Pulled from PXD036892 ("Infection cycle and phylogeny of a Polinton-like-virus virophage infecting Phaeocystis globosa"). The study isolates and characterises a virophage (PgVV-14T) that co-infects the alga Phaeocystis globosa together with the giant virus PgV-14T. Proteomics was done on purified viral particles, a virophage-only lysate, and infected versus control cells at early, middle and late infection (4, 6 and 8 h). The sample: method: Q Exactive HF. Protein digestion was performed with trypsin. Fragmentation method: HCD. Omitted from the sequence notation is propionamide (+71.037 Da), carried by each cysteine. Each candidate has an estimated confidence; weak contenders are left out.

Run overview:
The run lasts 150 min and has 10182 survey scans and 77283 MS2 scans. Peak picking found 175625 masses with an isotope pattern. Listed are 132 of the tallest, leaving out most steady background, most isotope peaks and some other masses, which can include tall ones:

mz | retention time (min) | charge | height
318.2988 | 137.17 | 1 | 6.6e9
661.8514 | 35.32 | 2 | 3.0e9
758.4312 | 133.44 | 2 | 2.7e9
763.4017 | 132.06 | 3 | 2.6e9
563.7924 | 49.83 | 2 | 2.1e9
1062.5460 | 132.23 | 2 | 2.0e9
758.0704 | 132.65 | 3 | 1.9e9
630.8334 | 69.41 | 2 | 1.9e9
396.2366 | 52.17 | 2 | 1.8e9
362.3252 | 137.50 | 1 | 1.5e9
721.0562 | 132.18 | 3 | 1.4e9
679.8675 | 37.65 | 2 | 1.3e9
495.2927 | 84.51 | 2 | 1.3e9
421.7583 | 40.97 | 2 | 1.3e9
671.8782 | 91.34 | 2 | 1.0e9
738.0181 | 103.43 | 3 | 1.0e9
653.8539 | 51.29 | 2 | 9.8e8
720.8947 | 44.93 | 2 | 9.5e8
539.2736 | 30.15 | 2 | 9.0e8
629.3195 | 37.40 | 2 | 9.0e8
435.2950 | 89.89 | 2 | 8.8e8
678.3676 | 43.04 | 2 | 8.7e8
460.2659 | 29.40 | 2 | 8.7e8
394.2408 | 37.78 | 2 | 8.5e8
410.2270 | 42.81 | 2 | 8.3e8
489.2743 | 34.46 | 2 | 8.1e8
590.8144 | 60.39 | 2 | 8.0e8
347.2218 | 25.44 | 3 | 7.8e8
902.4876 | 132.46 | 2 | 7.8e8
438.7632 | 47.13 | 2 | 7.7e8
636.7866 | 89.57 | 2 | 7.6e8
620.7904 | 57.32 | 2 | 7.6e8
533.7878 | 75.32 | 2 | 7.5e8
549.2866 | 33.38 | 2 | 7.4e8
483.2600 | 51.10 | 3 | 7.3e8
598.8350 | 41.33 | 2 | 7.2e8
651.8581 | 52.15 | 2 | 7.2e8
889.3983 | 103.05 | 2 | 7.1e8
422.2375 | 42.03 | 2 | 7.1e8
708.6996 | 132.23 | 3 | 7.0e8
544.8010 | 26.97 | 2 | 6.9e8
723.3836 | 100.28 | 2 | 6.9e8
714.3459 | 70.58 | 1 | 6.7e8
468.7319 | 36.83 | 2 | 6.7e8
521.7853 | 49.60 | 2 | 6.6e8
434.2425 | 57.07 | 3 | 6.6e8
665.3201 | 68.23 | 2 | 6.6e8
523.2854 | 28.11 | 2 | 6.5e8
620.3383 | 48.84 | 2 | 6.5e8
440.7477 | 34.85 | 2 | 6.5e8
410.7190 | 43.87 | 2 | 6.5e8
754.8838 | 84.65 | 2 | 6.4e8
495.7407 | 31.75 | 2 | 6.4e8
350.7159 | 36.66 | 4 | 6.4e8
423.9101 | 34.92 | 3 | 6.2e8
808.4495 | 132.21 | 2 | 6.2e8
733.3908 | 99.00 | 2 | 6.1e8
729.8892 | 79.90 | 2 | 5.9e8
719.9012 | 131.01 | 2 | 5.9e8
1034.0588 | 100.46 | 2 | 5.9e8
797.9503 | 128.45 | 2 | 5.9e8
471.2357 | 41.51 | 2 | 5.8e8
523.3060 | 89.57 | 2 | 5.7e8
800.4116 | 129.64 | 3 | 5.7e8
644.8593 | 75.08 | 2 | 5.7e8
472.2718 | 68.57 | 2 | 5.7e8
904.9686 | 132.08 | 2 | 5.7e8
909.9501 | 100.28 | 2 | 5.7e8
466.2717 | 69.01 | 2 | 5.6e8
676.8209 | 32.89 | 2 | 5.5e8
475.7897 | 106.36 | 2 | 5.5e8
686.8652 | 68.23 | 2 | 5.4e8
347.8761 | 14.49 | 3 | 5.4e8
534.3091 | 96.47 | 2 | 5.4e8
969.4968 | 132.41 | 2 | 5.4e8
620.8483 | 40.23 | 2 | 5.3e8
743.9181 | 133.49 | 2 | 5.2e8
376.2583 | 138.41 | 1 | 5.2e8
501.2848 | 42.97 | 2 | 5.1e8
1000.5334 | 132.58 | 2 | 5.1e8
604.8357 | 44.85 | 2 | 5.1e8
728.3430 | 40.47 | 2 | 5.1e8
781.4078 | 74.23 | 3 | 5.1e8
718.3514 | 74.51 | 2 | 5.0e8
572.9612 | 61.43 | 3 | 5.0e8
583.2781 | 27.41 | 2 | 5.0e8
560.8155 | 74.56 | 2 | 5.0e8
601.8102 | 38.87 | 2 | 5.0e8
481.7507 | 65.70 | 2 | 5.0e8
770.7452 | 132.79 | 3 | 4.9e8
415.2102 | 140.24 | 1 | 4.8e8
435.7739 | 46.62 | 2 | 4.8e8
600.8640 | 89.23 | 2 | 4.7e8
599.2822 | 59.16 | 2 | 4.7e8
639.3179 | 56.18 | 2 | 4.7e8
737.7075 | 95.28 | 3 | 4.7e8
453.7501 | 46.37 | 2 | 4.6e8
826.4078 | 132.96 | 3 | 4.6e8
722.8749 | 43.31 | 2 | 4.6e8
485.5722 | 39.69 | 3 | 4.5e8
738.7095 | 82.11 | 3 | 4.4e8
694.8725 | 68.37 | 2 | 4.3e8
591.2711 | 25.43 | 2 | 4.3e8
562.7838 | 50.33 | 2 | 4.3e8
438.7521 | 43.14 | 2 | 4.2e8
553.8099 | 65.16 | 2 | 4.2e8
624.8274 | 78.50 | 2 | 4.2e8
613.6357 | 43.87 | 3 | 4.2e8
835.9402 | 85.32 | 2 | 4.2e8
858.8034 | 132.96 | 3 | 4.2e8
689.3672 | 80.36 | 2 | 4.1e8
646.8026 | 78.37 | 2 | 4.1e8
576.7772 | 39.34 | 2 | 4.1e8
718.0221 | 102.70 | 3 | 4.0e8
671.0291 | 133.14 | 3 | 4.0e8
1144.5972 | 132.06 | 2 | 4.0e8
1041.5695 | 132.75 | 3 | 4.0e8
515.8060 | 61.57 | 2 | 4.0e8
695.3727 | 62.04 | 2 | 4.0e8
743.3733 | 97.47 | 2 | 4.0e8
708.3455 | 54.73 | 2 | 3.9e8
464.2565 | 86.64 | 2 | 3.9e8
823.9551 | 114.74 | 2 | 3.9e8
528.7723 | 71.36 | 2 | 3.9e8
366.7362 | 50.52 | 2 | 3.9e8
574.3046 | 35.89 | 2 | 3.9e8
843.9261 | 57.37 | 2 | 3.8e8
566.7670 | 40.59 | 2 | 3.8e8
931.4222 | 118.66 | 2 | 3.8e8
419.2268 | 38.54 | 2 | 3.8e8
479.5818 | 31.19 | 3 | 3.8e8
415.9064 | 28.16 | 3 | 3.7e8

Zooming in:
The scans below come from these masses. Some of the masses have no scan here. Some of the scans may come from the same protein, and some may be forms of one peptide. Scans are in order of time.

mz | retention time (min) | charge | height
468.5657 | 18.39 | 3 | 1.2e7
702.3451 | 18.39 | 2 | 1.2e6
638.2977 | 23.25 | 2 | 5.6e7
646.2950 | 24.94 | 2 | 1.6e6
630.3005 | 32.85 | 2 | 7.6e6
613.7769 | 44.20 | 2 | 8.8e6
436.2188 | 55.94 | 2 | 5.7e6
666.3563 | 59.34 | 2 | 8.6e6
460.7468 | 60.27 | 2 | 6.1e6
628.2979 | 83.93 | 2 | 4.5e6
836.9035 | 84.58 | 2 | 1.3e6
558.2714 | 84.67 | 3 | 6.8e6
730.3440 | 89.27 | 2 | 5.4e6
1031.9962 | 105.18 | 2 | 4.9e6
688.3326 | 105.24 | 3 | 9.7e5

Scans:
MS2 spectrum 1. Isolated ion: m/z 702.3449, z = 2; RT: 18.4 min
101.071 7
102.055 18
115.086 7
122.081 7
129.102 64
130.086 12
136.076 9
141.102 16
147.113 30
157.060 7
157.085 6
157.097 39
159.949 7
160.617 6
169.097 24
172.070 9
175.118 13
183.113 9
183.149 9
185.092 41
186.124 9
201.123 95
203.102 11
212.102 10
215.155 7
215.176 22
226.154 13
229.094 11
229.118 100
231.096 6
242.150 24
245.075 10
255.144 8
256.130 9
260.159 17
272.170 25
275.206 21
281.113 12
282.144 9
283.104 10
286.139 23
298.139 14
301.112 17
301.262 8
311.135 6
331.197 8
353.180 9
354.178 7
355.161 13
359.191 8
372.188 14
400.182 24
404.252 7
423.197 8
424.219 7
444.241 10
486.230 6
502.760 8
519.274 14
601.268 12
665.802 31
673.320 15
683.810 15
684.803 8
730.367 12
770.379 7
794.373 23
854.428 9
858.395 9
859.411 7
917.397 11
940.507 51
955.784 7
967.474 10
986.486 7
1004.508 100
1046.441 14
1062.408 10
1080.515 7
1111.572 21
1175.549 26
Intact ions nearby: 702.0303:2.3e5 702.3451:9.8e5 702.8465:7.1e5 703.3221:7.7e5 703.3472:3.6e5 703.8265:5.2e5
Fragment assignments: 101.071 imm Q, 102.055 imm E, 129.102 y1-18, 130.086 y1-17, 147.113 y1, 201.123 a2, 229.118 b2, 275.206 y2, 283.104 internal EGN-18, 286.139 b3, 301.112 internal EGN, 372.188 a4, 400.182 b4, 404.252 y3, 502.760 y8^2+, 519.274 y4, 601.268 internal PIM(ox)QD, 794.373 y6, 940.507 y8-64, 986.486 y8-18, 1004.508 y8, 1111.572 y10-64
Rank 1: VEGNPIM(ox)QDEKK, 0.99
From: inorganic diphosphatase (PANT1444_LOCUS14568, A0A7S0EXL4, Phaeocystis antarctica)

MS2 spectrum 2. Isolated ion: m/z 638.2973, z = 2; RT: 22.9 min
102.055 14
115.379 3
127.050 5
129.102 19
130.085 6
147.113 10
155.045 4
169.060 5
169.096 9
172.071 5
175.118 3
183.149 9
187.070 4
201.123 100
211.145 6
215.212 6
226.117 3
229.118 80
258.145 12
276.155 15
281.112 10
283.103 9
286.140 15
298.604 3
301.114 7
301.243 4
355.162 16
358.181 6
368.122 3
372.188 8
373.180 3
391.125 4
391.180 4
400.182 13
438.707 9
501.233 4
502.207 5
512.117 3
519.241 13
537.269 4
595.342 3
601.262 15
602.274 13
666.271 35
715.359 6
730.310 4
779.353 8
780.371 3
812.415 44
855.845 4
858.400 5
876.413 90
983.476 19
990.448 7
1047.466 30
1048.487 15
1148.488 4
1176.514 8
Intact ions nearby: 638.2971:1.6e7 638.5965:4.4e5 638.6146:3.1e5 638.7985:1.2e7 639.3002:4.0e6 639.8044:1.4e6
Relative to scan 1, the neutral mass is about 128.10 Da lighter. The peaks in common include that scan's b2, b3, b4 and y1. Moved by the same mass, divided by the ion's charge: that scan's y3 to 276.155 (y2 here), y4 to 391.180 (y3 here), y6 to 666.271 (y5 here), y8 to 876.413 (y7 here), y8^2+ to 438.707 (y7^2+ here).
Fragment assignments: 102.055 imm E, 129.102 y1-18, 130.085 y1-17, 147.113 y1, 169.060 internal EG-18, 172.071 internal GN, 183.149 internal PI-28, 187.070 internal EG, 201.123 a2, 211.145 internal PI, 229.118 b2, 258.145 a3, 276.155 y2, 283.103 internal EGN-18, 286.140 b3, 301.114 internal EGN, 358.181 internal PIM(ox), 372.188 a4, 391.125 internal M(ox)QD, 391.180 y3, 400.182 b4, 438.707 y7^2+, 501.233 y4-18, 502.207 y4-17, 519.241 y4, 601.262 internal PIM(ox)QD, 602.274 y5-64, 666.271 y5, 715.359 y6-64, 730.310 internal PIM(ox)QDE, 779.353 y6, 812.415 y7-64, 858.400 y7-18, 876.413 y7, 983.476 y9-64, 990.448 y8, 1047.466 y9, 1176.514 y10
Rank 1: VEGNPIM(ox)QDEK, 0.99
From: inorganic diphosphatase (PANT1444_LOCUS14568, A0A7S0EXL4, Phaeocystis antarctica)

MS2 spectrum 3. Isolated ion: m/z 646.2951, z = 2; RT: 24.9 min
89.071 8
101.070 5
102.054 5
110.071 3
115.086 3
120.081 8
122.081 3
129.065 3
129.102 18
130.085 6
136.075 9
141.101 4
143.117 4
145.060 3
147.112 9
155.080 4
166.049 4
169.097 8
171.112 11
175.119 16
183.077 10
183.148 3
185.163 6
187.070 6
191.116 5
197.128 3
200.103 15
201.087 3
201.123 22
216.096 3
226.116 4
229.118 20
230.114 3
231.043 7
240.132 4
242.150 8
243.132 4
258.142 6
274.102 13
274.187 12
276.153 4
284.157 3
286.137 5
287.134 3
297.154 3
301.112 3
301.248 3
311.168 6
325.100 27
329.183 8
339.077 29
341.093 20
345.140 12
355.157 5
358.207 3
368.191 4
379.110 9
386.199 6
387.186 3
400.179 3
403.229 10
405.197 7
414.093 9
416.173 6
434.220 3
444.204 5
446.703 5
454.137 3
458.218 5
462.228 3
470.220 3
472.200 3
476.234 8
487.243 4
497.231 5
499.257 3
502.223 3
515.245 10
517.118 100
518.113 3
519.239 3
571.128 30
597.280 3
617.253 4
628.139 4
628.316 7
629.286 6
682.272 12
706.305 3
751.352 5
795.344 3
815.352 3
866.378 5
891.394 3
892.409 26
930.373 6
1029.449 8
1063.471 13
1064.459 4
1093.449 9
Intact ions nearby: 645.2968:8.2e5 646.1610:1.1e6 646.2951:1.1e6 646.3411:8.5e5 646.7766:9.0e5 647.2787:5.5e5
Compared with scan 2, this peptide measures about 16.00 Da heavier. Recurring here: scan 2's b2, b3, b4, y1, y2 and y4. Moved by the same mass, divided by the ion's charge: scan 2's y5 to 682.272, y6 to 795.344, y7 to 892.409, y7^2+ to 446.703, y9 to 1063.471.
Fragment assignments: 101.070 imm Q, 102.054 imm E, 129.102 y1-18, 130.085 y1-17, 147.112 y1, 201.123 a2, 229.118 b2, 258.142 a3, 276.153 y2, 286.137 b3, 400.179 b4, 446.703 y7^2+, 497.231 b5, 502.223 y4-17, 519.239 y4, 682.272 y5, 795.344 y6, 892.409 y7, 1063.471 y9
Rank 1: VEGNPIM(diox)QDEK, 0.90
From: inorganic diphosphatase (PANT1444_LOCUS14568, A0A7S0EXL4, Phaeocystis antarctica)

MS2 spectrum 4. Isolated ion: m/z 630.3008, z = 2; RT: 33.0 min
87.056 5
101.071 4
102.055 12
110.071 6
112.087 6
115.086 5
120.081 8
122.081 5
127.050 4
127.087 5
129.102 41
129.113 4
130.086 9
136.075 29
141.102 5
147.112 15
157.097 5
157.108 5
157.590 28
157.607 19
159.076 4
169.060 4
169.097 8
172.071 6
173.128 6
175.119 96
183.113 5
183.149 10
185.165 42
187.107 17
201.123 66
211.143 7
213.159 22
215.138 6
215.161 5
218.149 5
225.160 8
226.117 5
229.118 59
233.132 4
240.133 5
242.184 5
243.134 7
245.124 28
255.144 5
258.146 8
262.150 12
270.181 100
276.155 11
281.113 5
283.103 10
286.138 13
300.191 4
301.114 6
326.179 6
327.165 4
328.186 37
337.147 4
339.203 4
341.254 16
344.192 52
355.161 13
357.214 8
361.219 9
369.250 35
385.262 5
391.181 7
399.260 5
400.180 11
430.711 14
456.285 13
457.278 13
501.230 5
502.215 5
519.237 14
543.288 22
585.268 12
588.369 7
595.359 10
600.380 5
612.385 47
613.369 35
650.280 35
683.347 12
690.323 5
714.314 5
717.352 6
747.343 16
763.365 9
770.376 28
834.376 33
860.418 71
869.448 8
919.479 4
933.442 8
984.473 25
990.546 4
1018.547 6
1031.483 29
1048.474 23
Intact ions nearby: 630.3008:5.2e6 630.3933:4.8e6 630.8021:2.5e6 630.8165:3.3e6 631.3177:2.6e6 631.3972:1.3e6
Compared with scan 2, the neutral mass is about 15.99 Da lighter. The peaks in common include that scan's b2, b3, b4, y1, y2, y3 and y4. Shifted by that mass, divided by the ion's charge: scan 2's y5 to 650.280, y6 to 763.365, y7 to 860.418, y7^2+ to 430.711, y9 to 1031.483.
Fragment assignments: 87.056 imm N, 101.071 imm Q, 102.055 imm E, 129.102 y1-18, 130.086 y1-17, 147.112 y1, 201.123 a2, 229.118 b2, 258.146 a3, 276.155 y2, 283.103 internal EGN-18, 286.138 b3, 301.114 internal EGN, 391.181 y3, 400.180 b4, 430.711 y7^2+, 501.230 y4-18, 502.215 y4-17, 519.237 y4, 585.268 internal PIMQD, 650.280 y5, 714.314 internal PIMQDE, 763.365 y6, 860.418 y7, 1031.483 y9
Rank 1: VEGNPIMQDEK, 0.99
From: inorganic diphosphatase (PANT1444_LOCUS14568, A0A7S0EXL4, Phaeocystis antarctica)

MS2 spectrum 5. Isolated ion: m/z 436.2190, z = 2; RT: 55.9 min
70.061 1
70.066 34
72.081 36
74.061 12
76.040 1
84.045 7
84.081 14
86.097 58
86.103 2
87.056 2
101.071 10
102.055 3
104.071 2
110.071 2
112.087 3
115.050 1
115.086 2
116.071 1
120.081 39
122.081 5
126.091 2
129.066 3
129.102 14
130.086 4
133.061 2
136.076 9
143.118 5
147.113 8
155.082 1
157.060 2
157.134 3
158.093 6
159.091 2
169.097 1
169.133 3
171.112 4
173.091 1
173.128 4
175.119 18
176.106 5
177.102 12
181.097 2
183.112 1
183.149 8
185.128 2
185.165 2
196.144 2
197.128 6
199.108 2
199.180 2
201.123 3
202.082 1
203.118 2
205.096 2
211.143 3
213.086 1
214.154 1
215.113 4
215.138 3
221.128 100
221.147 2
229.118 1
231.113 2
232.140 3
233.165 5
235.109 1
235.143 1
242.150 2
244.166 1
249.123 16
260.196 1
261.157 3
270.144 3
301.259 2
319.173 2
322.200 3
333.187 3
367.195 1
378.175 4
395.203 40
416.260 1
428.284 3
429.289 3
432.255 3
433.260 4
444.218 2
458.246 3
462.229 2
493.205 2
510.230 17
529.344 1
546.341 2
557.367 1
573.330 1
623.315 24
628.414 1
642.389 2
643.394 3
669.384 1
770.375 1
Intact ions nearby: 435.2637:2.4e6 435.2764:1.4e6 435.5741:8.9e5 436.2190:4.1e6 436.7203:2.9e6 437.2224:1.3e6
Fragment assignments: 74.061 a1, 86.097 imm L/I, 112.087 imm R-17, 120.081 imm F, 136.076 imm Y, 158.093 y1-17, 175.119 y1, 201.123 internal LN(deam)-28, 215.113 y2-17, 221.128 a2, 229.118 internal LN(deam), 231.113 b2-18, 232.140 y2, 233.165 internal FL-28, 249.123 b2, 261.157 internal FL, 378.175 y3-17, 395.203 y3, 493.205 y4-17, 510.230 y4, 623.315 y5
Rank 1: TFLN(deam)YGR, 0.99
From: Calmodulin (PANT1444_LOCUS21147, A0A7S0I5E3, Phaeocystis antarctica)

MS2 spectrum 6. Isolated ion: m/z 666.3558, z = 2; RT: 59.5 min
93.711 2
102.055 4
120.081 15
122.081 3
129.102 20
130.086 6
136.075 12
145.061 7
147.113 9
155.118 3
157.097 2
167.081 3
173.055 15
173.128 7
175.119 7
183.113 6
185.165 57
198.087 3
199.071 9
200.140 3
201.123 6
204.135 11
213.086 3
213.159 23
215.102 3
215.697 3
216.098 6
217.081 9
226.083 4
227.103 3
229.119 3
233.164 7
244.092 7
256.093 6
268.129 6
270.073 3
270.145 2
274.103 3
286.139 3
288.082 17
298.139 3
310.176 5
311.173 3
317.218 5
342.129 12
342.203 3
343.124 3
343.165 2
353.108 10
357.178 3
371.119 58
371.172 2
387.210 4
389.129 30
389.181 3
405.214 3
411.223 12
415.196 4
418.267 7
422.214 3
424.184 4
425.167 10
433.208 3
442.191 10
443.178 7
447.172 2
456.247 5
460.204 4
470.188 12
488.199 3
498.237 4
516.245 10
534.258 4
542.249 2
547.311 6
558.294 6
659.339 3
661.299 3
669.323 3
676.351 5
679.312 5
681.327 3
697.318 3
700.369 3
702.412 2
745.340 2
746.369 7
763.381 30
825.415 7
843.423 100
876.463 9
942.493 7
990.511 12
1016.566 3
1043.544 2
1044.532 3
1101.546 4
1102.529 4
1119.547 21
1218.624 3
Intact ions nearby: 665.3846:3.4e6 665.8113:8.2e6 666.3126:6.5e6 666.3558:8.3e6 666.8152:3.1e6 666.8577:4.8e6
Fragment assignments: no assignments
Rank 1: unknown

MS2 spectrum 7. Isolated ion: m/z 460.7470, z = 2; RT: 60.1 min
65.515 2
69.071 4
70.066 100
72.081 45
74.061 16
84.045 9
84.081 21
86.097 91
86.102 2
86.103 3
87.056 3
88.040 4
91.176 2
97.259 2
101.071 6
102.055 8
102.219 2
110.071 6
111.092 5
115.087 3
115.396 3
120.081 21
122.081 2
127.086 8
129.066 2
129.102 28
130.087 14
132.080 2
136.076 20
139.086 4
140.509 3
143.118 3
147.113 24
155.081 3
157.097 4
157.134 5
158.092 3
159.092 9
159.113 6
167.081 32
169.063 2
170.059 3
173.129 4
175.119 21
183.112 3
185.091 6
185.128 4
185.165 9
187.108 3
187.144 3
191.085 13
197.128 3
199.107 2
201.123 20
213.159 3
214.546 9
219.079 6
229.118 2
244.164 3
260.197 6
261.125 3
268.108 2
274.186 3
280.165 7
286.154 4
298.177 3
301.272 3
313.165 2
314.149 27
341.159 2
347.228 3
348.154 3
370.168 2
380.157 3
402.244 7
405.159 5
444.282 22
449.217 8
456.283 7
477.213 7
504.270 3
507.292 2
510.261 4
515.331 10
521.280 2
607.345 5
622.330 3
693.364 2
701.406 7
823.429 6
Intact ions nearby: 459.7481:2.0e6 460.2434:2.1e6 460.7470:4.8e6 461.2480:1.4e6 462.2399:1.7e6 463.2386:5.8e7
Fragment assignments: 72.081 imm V, 84.045 imm Q-17, 86.097 imm L/I, 101.071 imm Q, 155.081 b2-64, 158.092 y1-17, 159.092 imm W, 175.119 y1, 191.085 a2, 219.079 b2, 274.186 y2, 341.159 b3-64, 402.244 y3, 405.159 b3, 515.331 y4, 701.406 y5
Rank 1: M(ox)AWLQVR via the M+1 peak, 0.65
From: Calmodulin (PANT1444_LOCUS21147, A0A7S0I5E3, Phaeocystis antarctica), if the peptide is right

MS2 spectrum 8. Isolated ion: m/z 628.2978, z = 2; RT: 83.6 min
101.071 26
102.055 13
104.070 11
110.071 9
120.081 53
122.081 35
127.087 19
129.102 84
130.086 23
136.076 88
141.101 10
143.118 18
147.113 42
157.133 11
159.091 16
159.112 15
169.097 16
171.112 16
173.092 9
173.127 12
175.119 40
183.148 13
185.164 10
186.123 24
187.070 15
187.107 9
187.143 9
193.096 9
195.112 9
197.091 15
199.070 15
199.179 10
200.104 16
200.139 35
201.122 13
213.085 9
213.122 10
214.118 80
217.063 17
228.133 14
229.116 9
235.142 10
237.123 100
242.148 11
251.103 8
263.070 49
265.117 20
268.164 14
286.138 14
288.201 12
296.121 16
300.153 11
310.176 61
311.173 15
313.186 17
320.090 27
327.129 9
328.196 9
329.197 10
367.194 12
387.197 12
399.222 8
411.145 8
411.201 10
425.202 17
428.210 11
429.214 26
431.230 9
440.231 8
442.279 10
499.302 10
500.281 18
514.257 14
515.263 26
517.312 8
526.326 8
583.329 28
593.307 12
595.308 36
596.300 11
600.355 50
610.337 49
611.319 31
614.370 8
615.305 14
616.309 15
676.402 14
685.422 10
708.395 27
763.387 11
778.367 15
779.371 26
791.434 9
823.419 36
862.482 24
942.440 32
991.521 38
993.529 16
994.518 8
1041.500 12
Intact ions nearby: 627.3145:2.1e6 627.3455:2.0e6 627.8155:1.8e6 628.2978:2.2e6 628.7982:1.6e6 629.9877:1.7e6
Fragment assignments: 129.102 y1-18, 130.086 y1-17, 136.076 imm Y, 147.113 y1, 199.070 b2-64, 263.070 b2, 286.138 internal DGL, 310.176 y2, 320.090 b3, 399.222 internal GLDL, 425.202 y3, 595.308 y5, 596.300 parent-64^2+, 708.395 y6, 823.419 y7, 993.529 y9
Rank 1: M(ox)DGLDLGLDYK, 0.99
From: Calmodulin (PANT1444_LOCUS21147, A0A7S0I5E3, Phaeocystis antarctica)

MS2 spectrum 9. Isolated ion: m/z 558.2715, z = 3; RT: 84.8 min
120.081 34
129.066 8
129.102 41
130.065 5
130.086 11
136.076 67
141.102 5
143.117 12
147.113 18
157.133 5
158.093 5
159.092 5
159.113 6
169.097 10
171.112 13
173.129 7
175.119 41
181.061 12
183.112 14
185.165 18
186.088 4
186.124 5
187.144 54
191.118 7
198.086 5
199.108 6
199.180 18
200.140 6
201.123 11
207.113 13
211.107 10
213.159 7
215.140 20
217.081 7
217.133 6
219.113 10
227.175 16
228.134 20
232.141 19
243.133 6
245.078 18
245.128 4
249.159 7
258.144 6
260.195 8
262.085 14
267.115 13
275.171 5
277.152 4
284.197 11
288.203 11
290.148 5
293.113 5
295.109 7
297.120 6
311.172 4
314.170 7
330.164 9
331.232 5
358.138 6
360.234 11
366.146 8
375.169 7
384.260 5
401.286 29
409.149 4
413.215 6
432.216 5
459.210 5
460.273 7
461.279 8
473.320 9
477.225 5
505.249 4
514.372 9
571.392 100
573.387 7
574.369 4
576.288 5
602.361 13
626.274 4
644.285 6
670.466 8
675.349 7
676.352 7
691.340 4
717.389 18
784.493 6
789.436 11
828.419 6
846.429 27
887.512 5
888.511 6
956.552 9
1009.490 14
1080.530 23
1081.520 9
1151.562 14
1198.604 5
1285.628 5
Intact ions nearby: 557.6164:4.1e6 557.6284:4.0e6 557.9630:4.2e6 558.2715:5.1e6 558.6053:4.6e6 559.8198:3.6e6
Fragment assignments: 120.081 imm F, 136.076 imm Y, 158.093 y1-17, 175.119 y1, 200.140 a2, 211.107 b2-17, 228.134 b2, 232.141 y2, 290.148 internal FAA, 311.172 b3-64, 358.138 b3-17, 360.234 y3, 366.146 internal M(ox)FA, 375.169 b3, 473.320 y4, 505.249 y8^2+, 576.288 y10^2+, 602.361 y5, 717.389 y6, 828.419 y7-18, 846.429 y7, 1009.490 y8, 1080.530 y9, 1151.562 y10
Rank 1: LNM(ox)FAAYEDELKGR, 0.99
From: Calmodulin (PANT1444_LOCUS21147, A0A7S0I5E3, Phaeocystis antarctica)
Another precursor seems to contribute: TLDEGQAGDNVGILIR, charge 3, m/z 557.63; its peaks: 215.140 b2, 288.203 y2, 330.164 b3, 401.286 y3, 459.210 b4, 514.372 y4, 571.392 y5, 644.285 b6, 956.552 y9

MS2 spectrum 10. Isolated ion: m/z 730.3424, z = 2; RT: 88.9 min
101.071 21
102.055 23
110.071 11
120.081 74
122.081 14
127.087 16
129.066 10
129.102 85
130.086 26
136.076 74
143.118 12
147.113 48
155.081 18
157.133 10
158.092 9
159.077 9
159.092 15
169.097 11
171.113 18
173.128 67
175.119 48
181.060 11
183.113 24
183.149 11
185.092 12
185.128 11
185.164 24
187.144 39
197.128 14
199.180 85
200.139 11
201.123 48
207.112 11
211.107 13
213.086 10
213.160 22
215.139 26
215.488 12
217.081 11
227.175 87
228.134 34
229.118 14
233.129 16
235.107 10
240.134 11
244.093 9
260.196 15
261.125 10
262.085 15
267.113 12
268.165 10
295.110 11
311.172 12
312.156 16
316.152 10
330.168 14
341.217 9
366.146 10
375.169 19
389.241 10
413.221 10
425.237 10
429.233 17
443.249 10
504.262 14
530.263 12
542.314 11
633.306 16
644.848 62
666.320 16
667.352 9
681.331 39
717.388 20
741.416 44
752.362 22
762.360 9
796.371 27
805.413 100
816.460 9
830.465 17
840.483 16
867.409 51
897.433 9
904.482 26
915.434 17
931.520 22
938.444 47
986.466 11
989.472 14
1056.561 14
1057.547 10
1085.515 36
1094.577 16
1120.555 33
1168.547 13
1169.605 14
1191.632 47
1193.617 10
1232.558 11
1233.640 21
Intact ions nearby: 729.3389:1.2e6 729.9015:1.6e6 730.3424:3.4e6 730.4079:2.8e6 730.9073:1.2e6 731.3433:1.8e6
Compared with scan 9, the neutral mass is about 213.12 Da lighter. The peaks in common include scan 9's b2 and b3. Shifted by that mass: that scan's y3 to 147.113 (y1 here), y4 to 260.196 (y2 here), y5 to 389.241 (y3 here), y6 to 504.262 (y4 here), y7 to 633.306 (y5 here).
Fragment assignments: 102.055 imm E, 120.081 imm F, 129.102 y1-18, 130.086 y1-17, 136.076 imm Y, 147.113 y1, 200.139 a2, 211.107 b2-17, 228.134 b2, 260.196 y2, 311.172 b3-64, 366.146 internal M(ox)FA, 375.169 b3, 389.241 y3, 504.262 y4, 633.306 y5, 796.371 y6, 867.409 y7, 938.444 y8, 1085.515 y9, 1168.547 y10-64, 1232.558 y10
Rank 1: LNM(ox)FAAYEDELK, 0.99
From: Calmodulin (PANT1444_LOCUS21147, A0A7S0I5E3, Phaeocystis antarctica)

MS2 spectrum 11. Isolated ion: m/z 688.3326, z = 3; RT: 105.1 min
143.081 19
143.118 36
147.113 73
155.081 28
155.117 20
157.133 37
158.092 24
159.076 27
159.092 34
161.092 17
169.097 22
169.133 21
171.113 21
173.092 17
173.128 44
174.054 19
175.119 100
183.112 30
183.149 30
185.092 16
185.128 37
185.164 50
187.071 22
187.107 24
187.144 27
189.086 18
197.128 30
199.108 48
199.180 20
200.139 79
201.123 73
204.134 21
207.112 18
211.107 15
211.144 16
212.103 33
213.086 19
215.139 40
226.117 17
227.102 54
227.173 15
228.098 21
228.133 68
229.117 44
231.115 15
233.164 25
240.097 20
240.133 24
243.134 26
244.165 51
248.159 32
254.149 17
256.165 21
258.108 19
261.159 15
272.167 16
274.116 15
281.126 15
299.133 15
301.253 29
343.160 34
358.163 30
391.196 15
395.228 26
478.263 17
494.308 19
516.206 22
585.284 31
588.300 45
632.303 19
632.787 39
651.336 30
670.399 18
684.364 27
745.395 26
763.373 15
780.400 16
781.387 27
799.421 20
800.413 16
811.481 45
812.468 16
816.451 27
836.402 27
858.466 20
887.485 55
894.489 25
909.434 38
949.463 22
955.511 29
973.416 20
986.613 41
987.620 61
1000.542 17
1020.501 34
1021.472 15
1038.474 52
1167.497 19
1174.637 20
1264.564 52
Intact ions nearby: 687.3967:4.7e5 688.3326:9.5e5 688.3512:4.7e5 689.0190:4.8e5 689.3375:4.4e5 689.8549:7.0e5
Fragment assignments: 147.113 y1, 200.139 a2, 211.107 b2-17, 228.133 b2, 248.159 y2, 343.160 b3, 358.163 internal DLE, 395.228 y3, 585.284 b5, 632.787 y10^2+, 651.336 y5, 763.373 y6-17, 780.400 y6, 799.421 b7, 909.434 y7, 1038.474 y8, 1167.497 y9, 1264.564 y10
Rank 1: NLDLELTPEEEEQQFTK, 0.99
From: Calmodulin (PANT1444_LOCUS21147, A0A7S0I5E3, Phaeocystis antarctica)

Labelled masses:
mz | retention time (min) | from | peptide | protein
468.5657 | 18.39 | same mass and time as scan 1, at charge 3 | VEGNPIM(ox)QDEKK | inorganic diphosphatase (A0A7S0EXL4)
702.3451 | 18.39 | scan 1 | VEGNPIM(ox)QDEKK | inorganic diphosphatase (A0A7S0EXL4)
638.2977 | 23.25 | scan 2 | VEGNPIM(ox)QDEK | inorganic diphosphatase (A0A7S0EXL4)
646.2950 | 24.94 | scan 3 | VEGNPIM(diox)QDEK | inorganic diphosphatase (A0A7S0EXL4)
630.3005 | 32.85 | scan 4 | VEGNPIMQDEK | inorganic diphosphatase (A0A7S0EXL4)
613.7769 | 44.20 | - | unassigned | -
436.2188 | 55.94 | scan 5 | TFLN(deam)YGR | Calmodulin (A0A7S0I5E3)
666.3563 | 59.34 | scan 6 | unassigned | -
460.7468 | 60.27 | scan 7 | M(ox)AWLQVR via the M+1 peak (uncertain) | Calmodulin (A0A7S0I5E3), if the peptide is right
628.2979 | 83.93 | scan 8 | M(ox)DGLDLGLDYK | Calmodulin (A0A7S0I5E3)
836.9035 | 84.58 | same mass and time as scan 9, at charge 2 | LNM(ox)FAAYEDELKGR | Calmodulin (A0A7S0I5E3)
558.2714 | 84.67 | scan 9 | LNM(ox)FAAYEDELKGR | Calmodulin (A0A7S0I5E3)
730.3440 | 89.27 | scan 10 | LNM(ox)FAAYEDELK | Calmodulin (A0A7S0I5E3)
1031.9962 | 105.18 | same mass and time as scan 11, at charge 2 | NLDLELTPEEEEQQFTK | Calmodulin (A0A7S0I5E3)
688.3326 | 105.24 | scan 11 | NLDLELTPEEEEQQFTK | Calmodulin (A0A7S0I5E3)

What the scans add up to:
- Scans 1, 2, 3 and 4: 2 peptides of inorganic diphosphatase (PANT1444_LOCUS14568, A0A7S0EXL4, Phaeocystis antarctica). These scans cover residues 104-115 of its 280 residues.
- Scans 5, 8, 9, 10 and 11: 5 peptides of Calmodulin (PANT1444_LOCUS21147, A0A7S0I5E3, Phaeocystis antarctica). These scans cover residues 313-319, 600-613, 949-965 and 1035-1045 of its 1058 residues. Scan 7 may belong here too.